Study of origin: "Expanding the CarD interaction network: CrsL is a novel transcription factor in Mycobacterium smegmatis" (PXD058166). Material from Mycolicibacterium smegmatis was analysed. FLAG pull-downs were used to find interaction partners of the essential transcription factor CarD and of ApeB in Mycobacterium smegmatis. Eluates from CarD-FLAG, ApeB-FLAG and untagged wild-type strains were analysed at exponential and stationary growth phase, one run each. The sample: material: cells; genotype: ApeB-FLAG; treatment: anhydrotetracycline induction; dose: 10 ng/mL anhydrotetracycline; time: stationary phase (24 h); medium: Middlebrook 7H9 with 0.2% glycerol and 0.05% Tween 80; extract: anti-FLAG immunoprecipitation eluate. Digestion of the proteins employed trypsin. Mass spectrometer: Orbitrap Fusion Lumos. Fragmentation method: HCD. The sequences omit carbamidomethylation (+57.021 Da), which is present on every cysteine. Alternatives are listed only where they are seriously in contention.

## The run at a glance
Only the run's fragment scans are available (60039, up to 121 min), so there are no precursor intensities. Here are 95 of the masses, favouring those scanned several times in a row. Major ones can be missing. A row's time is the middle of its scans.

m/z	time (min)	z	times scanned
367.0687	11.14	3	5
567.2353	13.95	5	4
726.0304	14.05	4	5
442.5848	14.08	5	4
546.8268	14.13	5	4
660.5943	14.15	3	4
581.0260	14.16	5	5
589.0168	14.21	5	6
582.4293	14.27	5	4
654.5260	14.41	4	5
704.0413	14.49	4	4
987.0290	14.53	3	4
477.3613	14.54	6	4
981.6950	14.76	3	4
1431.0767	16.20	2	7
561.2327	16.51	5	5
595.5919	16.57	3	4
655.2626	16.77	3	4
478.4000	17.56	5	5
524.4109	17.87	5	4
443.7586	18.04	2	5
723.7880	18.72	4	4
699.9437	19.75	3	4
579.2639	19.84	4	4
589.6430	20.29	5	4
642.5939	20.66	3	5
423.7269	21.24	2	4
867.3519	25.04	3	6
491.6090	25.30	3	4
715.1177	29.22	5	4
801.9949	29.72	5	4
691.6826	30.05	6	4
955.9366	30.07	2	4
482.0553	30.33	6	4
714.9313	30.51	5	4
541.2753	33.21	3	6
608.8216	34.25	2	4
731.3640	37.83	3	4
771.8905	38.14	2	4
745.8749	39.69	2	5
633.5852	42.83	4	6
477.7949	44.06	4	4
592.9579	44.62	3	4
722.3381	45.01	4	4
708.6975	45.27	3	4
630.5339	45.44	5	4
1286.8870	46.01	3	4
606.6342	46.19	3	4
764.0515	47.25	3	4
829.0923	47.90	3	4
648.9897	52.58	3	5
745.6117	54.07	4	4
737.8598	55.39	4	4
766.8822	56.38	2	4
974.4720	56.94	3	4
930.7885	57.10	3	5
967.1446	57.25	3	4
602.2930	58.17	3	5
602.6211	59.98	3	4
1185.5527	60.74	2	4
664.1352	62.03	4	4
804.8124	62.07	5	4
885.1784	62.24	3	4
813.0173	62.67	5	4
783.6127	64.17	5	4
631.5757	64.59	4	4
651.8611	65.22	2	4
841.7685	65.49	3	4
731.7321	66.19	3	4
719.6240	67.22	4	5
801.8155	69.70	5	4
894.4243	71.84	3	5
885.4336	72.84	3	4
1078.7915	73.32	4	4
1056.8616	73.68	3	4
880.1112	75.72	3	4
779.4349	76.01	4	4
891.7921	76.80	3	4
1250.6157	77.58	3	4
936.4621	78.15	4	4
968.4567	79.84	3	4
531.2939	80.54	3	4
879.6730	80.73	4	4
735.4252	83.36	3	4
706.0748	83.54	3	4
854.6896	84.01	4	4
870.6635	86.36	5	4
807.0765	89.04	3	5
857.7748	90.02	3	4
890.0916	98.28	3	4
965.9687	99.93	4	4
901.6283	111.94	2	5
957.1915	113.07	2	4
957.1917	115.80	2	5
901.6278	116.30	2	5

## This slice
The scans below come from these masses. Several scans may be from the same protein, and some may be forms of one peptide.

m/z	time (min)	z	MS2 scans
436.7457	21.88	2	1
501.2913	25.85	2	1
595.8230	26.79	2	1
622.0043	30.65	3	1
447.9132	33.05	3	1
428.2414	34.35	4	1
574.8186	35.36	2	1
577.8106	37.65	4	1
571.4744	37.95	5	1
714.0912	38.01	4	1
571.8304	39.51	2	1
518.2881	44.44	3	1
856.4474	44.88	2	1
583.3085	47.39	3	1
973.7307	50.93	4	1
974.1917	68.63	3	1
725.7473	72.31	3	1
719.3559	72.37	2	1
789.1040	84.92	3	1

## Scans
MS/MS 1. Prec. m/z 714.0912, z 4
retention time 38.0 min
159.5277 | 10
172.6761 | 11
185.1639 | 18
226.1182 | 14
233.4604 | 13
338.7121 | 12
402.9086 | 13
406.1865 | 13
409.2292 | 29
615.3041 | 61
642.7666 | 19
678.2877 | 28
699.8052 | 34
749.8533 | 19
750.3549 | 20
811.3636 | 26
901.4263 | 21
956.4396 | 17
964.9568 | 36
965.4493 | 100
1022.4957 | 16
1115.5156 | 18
Matched peaks: y7++ 406.19, y3+ 409.23, y7+ 811.36, b16-H2O++ 956.44, b16++ 965.45
Best candidate: EQNIRDDLLTRDEMAELGETDPHR (prob. 60%)
Protein: Multisubunit Na+/H+ antiporter, G subunit (MSMEG_0843, A0QQQ8), if the peptide is right

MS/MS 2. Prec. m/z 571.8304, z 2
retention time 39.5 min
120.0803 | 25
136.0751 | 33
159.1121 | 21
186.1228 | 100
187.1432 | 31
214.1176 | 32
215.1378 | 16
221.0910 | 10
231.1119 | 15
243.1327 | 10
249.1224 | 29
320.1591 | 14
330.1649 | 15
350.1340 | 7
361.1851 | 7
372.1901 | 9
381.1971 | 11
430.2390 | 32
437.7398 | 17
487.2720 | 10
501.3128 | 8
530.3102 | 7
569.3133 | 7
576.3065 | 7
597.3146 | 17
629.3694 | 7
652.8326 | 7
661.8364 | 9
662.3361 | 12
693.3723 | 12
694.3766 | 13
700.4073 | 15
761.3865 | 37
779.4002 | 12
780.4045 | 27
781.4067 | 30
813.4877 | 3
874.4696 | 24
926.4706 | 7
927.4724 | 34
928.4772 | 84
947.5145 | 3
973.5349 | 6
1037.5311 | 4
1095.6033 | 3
Matched peaks: a2+ 187.14, b2+ 215.14, b3+ 330.16, y5+ 501.31, y6+ 629.37, y7+ 700.41, y8+ 813.49
Best candidate: TIDIAQAALAR (prob. 90%)
Protein: Patatin (MSMEI_5145, I7GF40)
Probable second peptide in the scan: NVFSYVPGTR/2 at m/z 570.30, with b2+ 214.12, b3+ 361.19, y4+ 430.24, y7+ 779.40, y8+ 926.47

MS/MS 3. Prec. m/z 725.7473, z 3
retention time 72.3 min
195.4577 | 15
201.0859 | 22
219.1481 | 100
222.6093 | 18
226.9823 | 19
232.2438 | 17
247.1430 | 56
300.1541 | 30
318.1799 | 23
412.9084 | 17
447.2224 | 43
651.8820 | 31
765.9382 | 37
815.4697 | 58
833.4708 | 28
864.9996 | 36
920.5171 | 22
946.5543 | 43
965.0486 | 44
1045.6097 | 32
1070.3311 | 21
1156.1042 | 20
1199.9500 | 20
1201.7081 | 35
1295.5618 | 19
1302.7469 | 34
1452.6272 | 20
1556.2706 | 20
Matched peaks: AE internal 201.09, a2+ 219.15, b2+ 247.14, AEV internal 300.15, b3+ 318.18, b4+ 447.22, y13++ 651.88, y15++ 765.94, y16++ 815.47, y8+ 833.47, y17++ 865.00, y9+ 946.55, y19++ 965.05, y10+ 1045.61, y12+ 1201.71, y13+ 1302.75
Best candidate: VFAEVVDITGVVLTKLDGTAK (prob. 99%)
Protein: Signal recognition particle receptor FtsY (ftsY, I7G6I1)

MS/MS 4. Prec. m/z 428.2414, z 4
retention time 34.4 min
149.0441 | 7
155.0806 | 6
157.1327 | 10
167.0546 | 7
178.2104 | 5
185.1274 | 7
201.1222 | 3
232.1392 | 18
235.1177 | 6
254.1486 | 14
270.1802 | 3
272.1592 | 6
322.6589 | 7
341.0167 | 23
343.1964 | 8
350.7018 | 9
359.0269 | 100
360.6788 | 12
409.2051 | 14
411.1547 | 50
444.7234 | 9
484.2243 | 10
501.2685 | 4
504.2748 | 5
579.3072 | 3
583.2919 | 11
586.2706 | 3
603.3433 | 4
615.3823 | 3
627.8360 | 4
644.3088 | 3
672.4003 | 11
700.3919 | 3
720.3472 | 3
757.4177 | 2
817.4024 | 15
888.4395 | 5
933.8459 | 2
Matched peaks: y2+ 232.14, b3-H2O+ 254.15, GVI internal 270.18, b3+ 272.16, b4+ 343.20, y6++ 360.68, y7++ 409.21, y8++ 444.72, y4+ 484.22, y9++ 501.27, y11++ 579.31, y5+ 583.29, PHVHD internal 586.27, y12++ 627.84, y6+ 720.35, y7+ 817.40, y8+ 888.44
Best candidate: ASIAIPGVIAPHVHDGR (prob. 99%)
Protein: Patatin (MSMEI_5145, I7GF40)

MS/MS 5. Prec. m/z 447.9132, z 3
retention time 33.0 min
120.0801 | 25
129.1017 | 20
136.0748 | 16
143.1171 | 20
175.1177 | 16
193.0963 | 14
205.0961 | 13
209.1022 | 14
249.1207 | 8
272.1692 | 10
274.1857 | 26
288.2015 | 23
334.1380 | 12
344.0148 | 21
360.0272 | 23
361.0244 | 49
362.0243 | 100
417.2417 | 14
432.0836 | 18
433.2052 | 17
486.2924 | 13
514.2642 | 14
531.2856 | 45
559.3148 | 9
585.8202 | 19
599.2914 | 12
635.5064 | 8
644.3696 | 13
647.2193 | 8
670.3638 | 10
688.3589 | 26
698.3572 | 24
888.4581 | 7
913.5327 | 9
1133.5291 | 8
Matched peaks: immonium Y 136.07, y1+ 175.12, a2+ 193.10, y2+ 288.20, y3+ 417.24, y4-NH3+ 514.26, y4+ 531.29, b6+ 599.29, y5+ 644.37, a7+ 670.36, b7+ 698.36, y8+ 913.53
Best candidate: GYAHIGVINELR (prob. 99%)
Protein: Patatin (MSMEI_5145, I7GF40)

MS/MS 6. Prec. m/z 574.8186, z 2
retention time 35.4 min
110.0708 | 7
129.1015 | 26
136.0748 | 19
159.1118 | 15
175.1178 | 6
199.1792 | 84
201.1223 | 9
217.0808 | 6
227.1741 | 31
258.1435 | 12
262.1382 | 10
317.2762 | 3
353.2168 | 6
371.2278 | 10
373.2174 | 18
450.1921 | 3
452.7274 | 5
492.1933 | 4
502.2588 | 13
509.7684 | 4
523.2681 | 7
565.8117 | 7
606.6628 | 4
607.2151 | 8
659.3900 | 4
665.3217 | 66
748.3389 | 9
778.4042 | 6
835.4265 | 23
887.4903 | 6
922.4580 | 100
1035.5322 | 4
Matched peaks: immonium Y 136.07, y1+ 175.12, a2+ 199.18, LS internal 201.12, b2+ 227.17, LSG internal 258.14, b4-H2O+ 353.22, b4+ 371.23, y3+ 373.22, y8-H2O++ 452.73, y4+ 502.26, prec-H2O++ 565.81, y5+ 665.32, y6+ 778.40, y7+ 835.43, y8+ 922.46, y9+ 1035.53
Best candidate: LLSGIYEPTR (prob. 99%)
Protein: O-antigen/lipopolysaccharide ABC transporter ATP-binding protein RfbE (rfbE, I7GGD1)

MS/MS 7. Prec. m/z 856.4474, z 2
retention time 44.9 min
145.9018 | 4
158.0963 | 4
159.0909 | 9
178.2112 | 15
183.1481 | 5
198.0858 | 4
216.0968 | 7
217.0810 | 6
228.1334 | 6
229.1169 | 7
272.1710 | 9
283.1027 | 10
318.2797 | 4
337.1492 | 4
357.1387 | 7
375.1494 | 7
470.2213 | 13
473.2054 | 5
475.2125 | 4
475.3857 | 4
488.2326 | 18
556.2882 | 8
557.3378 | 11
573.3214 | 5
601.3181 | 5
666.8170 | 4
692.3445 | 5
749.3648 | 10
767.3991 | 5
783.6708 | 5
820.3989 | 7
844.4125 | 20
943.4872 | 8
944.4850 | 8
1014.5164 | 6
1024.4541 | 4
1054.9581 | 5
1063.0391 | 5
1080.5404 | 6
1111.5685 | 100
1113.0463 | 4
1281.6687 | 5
Matched peaks: DT internal 217.08, AVG internal 228.13, b2+ 229.12, y2+ 272.17, DTTG internal 375.15, b5-H2O+ 470.22, b5+ 488.23, y11++ 556.29, y5+ 557.34, a6+ 573.32, b6+ 601.32, y8+ 844.41, y9+ 943.49, y9+ M+1 944.49, y10+ 1014.52, y11+ 1111.57, y13+ 1281.67
Best candidate: IDTTGLPAVGDDATIPR (prob. 99%)
Protein: Signal recognition particle receptor FtsY (ftsY, I7G6I1)

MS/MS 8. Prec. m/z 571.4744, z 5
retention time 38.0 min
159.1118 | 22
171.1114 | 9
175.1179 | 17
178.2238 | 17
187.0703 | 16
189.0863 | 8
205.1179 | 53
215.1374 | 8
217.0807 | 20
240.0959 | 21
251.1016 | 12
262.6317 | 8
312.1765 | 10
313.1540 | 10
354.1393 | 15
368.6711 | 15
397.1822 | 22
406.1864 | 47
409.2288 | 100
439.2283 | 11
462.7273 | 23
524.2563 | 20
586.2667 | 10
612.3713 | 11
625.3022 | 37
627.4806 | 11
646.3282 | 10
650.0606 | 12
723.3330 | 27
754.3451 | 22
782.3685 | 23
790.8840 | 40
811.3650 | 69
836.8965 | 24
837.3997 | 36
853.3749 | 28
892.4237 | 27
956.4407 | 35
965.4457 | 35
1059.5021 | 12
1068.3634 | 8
Matched peaks: LG internal 171.11, y1+ 175.12, GE internal 187.07, TD-CO internal 189.09, y3++ 205.12, LT internal 215.14, TD internal 217.08, b2-H2O+ 240.10, y4++ 262.63, y2+ 312.18, y5++ 313.15, b3-H2O+ 354.14, y6-H2O++ 368.67, y7-H2O++ 397.18, y7++ 406.19, y3+ 409.23, y8++ 462.73, y4+ 524.26, y15+++ 586.27, y5+ 625.30, y6+ 754.35, b13-H2O++ 790.88, y7+ 811.37, b7-H2O+ 853.37, b16-H2O++ 956.44, b16++ 965.45
Best candidate: EQNIRDDLLTRDEMAELGETDPHR (prob. 90%)
Protein: Multisubunit Na+/H+ antiporter, G subunit (MSMEG_0843, A0QQQ8)

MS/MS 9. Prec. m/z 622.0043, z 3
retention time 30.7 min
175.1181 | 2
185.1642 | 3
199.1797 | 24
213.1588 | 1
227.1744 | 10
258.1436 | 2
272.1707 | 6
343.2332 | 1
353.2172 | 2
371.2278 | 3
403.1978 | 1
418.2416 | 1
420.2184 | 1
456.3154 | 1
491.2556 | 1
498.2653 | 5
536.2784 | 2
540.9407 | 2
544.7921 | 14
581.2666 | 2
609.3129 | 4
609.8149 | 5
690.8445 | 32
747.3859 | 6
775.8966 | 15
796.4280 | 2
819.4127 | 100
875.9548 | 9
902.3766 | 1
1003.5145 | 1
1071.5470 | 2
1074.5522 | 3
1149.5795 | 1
Relative to scan 6, this peptide measures about 715.37 Da heavier. Recurring here: scan 6's b2+, b4+ and y1+.
Matched peaks: y1+ 175.12, a2+ 199.18, b2+ 227.17, LSG internal 258.14, a4+ 343.23, b4-H2O+ 353.22, b4+ 371.23, y4+ 418.24, y11-NH3++ 536.28, y11++ 544.79, y12++ 609.31, y12++ M+1 609.81, y13++ 690.84, y14++ 747.39, y15++ 775.90, y16++ 819.41, y17++ 875.95, y11-NH3+ 1071.55
Best candidate: LLSGIYEPTRGSATVSGR (prob. 99%)
Protein: O-antigen/lipopolysaccharide ABC transporter ATP-binding protein RfbE (rfbE, I7GGD1)

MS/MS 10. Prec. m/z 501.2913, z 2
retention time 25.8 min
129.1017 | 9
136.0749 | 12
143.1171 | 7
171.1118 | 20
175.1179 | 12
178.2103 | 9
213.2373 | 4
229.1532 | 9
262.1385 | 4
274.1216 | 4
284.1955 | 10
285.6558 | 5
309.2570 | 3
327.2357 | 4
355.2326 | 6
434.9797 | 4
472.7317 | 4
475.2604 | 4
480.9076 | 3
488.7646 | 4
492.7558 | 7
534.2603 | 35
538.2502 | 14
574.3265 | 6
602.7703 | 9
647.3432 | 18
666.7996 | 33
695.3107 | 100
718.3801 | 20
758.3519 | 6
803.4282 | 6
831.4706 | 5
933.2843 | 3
Matched peaks: a2+ 143.12, b2+ 171.11, y1+ 175.12, b3+ 284.20, a4+ 327.24, b4+ 355.23, y6+ 534.26, y7+ 647.34, y8+ 718.38, y9+ 831.47
Best candidate: VALALGSGSAR (prob. 99%)
Protein: Patatin (MSMEI_5145, I7GF40)

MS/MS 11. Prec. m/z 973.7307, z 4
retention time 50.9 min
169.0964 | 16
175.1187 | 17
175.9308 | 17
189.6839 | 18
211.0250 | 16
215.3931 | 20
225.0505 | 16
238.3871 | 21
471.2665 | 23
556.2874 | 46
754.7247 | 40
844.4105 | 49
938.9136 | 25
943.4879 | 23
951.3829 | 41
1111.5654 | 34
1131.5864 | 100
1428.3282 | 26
Compared with scan 7, the neutral mass is about 2180.01 Da heavier. The peaks in common include that scan's y8+, y9+, y11+ and y11++.
Matched peaks: AP internal 169.10, y1+ 175.12, y11++ 556.29, y22+++ 754.72, y8+ 844.41, y9+ 943.49, y11+ 1111.57, y22++ 1131.59
Best candidate: SGGYTASSGITFSQGGTAPPAERIDTTGLPAVGDDATIPR (prob. 60%)
Protein: Signal recognition particle receptor FtsY (ftsY, I7G6I1), if the peptide is right

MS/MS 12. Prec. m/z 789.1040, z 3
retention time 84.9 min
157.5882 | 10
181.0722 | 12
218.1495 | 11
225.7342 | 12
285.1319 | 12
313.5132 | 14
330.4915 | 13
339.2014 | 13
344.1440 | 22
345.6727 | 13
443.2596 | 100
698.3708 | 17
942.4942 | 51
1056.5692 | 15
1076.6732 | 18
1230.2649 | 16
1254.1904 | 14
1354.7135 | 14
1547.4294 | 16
Matched peaks: y2+ 218.15, LPQ internal 339.20, VDE internal 344.14, y4+ 443.26, b7+ 698.37, y9+ 942.49
Best candidate: AAVDEVLLVLDATIGQNSLPQAK (prob. 60%)
Protein: Signal recognition particle receptor FtsY (ftsY, I7G6I1), if the peptide is right

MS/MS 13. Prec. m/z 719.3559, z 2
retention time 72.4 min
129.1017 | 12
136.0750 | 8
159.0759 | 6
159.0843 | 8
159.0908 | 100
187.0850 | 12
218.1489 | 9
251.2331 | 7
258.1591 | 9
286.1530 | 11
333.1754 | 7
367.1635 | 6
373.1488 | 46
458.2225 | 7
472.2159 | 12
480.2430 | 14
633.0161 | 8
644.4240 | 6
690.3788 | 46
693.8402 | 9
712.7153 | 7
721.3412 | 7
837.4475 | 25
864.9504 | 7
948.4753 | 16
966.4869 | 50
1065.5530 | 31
Matched peaks: y1-H2O+ 129.10, a2+ 159.08, immonium W 159.09, y2+ 218.15, WV-CO internal 258.16, WV internal 286.15, y3+ 333.18, b3+ 373.15, b4+ 472.22, y4+ 480.24, y6+ 690.38, y7+ 837.45, y8-H2O+ 948.48, y8+ 966.49, y9+ 1065.55
Best candidate: DAWVEFPIFDAK (prob. 99%)
Protein: O-antigen/lipopolysaccharide ABC transporter ATP-binding protein RfbE (rfbE, I7GGD1)

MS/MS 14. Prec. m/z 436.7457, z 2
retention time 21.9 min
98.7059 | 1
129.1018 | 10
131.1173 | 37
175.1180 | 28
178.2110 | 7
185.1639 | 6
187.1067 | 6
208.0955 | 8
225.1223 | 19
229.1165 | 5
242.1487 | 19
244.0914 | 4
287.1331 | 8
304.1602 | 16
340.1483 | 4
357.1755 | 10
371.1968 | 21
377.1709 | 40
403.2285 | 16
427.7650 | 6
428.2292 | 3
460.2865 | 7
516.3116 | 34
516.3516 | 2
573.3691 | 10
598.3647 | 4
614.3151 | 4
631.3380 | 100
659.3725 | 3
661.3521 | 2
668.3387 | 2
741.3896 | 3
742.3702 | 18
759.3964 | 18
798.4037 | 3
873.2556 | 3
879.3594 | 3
Matched peaks: y1+ 175.12, b2-NH3+ 225.12, DL internal 229.12, b2+ 242.15, QD internal 244.09, y2-NH3+ 287.13, y2+ 304.16, b3-NH3+ 340.15, b3+ 357.18, y6-H2O++ 371.20, y3+ 403.23, prec-NH3++ 428.23, y4+ 516.31, y5-NH3+ 614.32, y5+ 631.34, y6-H2O+ 741.39, y6-NH3+ 742.37, y6+ 759.40
Best candidate: LQDLVER (prob. 99%)
Protein: O-antigen/lipopolysaccharide ABC transporter ATP-binding protein RfbE (rfbE, I7GGD1)

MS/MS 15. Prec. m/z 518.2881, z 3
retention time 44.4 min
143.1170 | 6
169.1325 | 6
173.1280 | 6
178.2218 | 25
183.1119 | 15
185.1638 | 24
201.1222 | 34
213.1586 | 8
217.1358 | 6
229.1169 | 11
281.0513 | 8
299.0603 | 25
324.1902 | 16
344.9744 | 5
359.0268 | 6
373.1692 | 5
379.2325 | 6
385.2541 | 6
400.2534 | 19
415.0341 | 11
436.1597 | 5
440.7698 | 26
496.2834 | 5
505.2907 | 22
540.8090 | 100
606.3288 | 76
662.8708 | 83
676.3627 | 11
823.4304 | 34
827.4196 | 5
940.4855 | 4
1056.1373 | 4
Matched peaks: VL-CO internal 185.16, a2+ 201.12, VL internal 213.16, b2+ 229.12, b3-H2O+ 324.19, y3+ 385.25, y7++ 440.77, y4-H2O+ 496.28, y8++ 505.29, y9++ 540.81, y10++ 606.33, y11++ 662.87
Best candidate: EVLMAELRPELPR (prob. 99%)
Protein: Signal recognition particle receptor FtsY (ftsY, I7G6I1)

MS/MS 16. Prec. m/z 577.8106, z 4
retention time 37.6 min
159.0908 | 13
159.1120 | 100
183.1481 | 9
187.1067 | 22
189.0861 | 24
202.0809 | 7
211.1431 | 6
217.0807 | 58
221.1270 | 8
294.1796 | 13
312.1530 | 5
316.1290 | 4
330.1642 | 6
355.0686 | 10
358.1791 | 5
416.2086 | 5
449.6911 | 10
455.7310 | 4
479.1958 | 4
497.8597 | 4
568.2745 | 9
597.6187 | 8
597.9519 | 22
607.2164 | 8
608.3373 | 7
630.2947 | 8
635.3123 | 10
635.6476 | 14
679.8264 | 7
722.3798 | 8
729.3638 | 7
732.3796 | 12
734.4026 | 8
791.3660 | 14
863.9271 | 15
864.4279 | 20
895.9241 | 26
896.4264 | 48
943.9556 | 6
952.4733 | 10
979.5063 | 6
Matched peaks: none made
Best candidate: no reliable match

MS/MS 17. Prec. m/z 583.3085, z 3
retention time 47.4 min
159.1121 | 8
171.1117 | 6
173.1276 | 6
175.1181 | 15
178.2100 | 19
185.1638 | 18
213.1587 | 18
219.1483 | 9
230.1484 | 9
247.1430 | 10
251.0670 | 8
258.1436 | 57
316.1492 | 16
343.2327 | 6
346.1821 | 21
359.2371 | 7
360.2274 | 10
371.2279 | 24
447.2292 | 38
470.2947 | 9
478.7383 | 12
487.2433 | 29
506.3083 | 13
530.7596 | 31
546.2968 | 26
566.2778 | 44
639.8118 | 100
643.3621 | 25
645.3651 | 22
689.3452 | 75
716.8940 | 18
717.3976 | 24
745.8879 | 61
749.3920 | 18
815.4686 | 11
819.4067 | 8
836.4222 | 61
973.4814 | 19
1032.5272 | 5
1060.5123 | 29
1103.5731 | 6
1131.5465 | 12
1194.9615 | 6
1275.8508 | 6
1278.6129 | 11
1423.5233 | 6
Matched peaks: GI internal 171.11, y1+ 175.12, LV-CO internal 185.16, LV internal 213.16, VF-CO internal 219.15, a3+ 230.15, VF internal 247.14, b3+ 258.14, a4+ 343.23, y3+ 359.24, LVF internal 360.23, b4+ 371.23, b5+ 470.29, y8++ 487.24, y4+ 506.31, y9++ 530.76, y10++ 566.28, y11++ 639.81, y12++ 689.35, y13++ 745.89, y6+ 749.39, y7+ 836.42, y8+ 973.48, y9+ 1060.51, y10+ 1131.55, y11+ 1278.61
Best candidate: SGILVFASHSNEFLAR (prob. 99%)
Protein: O-antigen/lipopolysaccharide ABC transporter ATP-binding protein RfbE (rfbE, I7GGD1)

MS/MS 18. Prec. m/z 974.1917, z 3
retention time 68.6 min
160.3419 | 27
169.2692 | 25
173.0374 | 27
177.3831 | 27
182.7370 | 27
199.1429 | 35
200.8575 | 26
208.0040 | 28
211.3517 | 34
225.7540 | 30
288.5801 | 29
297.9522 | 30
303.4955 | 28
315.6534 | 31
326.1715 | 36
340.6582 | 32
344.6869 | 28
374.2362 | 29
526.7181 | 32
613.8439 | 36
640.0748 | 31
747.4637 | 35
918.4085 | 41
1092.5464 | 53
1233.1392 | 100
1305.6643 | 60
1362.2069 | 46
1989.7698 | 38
Matched peaks: b2+ 199.14, y11++ 613.84, y20++ 1092.55, y23++ 1233.14
Best candidate: VVLGSPLAGESLDEVIDGTPAIDEIVRR (prob. 60%)
Protein: assimilatory sulfite reductase (ferredoxin) (MSMEI_4414, I7FQ98), if the peptide is right

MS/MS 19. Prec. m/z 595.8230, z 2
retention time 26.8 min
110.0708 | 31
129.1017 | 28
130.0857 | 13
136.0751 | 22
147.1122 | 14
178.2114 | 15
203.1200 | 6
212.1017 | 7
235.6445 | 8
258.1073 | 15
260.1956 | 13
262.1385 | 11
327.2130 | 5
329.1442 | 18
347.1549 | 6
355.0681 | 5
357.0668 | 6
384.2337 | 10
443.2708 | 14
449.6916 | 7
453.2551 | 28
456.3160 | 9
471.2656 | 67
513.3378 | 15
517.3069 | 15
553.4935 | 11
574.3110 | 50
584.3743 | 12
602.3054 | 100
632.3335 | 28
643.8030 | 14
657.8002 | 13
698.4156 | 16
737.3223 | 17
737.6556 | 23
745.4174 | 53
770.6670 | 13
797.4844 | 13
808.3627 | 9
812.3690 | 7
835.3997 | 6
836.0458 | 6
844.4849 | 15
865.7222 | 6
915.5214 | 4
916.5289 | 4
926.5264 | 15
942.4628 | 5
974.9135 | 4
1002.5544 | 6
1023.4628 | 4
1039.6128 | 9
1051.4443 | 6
Matched peaks: b3-H2O+ 258.11, y3-H2O+ 327.21, b4-H2O+ 329.14, b4+ 347.15, y5+ 517.31, y6+ 632.33, y7+ 745.42, y8+ 844.48, y9+ 915.52, y9+ M+1 916.53, y10+ 1002.55
Best candidate: STSAVLDTAAVR (prob. 99%)
Protein: Patatin (MSMEI_5145, I7GF40)

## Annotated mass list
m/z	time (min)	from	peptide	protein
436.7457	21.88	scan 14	LQDLVER	rfbE
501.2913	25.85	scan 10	VALALGSGSAR	Patatin (I7GF40)
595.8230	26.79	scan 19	STSAVLDTAAVR	Patatin (I7GF40)
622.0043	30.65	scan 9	LLSGIYEPTRGSATVSGR	rfbE
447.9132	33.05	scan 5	GYAHIGVINELR	Patatin (I7GF40)
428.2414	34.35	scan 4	ASIAIPGVIAPHVHDGR	Patatin (I7GF40)
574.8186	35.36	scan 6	LLSGIYEPTR	rfbE
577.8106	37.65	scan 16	not assigned	-
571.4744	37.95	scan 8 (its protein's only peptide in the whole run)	EQNIRDDLLTRDEMAELGETDPHR	Multisubunit Na+/H+ antiporter, G subunit (A0QQQ8) (rests on one peptide)
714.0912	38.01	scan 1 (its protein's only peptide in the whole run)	EQNIRDDLLTRDEMAELGETDPHR (uncertain)	Multisubunit Na+/H+ antiporter, G subunit (A0QQQ8), if the peptide is right (rests on one peptide)
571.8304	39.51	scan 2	TIDIAQAALAR	Patatin (I7GF40)
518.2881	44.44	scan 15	EVLMAELRPELPR	ftsY
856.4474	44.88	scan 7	IDTTGLPAVGDDATIPR	ftsY
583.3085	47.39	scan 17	SGILVFASHSNEFLAR	rfbE
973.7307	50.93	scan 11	SGGYTASSGITFSQGGTAPPAERIDTTGLPAVGDDATIPR (uncertain)	ftsY, if the peptide is right
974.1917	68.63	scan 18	VVLGSPLAGESLDEVIDGTPAIDEIVRR (uncertain)	assimilatory sulfite reductase (ferredoxin) (I7FQ98), if the peptide is right
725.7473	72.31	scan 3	VFAEVVDITGVVLTKLDGTAK	ftsY
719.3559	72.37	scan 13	DAWVEFPIFDAK	rfbE
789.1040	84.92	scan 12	AAVDEVLLVLDATIGQNSLPQAK (uncertain)	ftsY, if the peptide is right

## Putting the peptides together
- Scans 2, 4, 5, 10 and 19: 5 peptides of Patatin (MSMEI_5145, I7GF40). These scans cover residues 9-31, 138-154, 219-230 and 286-296 of its 340 residues.
- Scans 3, 7 and 15: 3 peptides of Signal recognition particle receptor FtsY (ftsY, I7G6I1). These scans cover residues 73-89, 274-286 and 435-455 of its 496 residues. Scans 11 and 12 may belong here too.
- Scans 6, 9, 13, 14 and 17: 5 peptides of O-antigen/lipopolysaccharide ABC transporter ATP-binding protein RfbE (rfbE, I7GGD1). These scans cover residues 13-24, 82-99 and 200-222 of its 269 residues.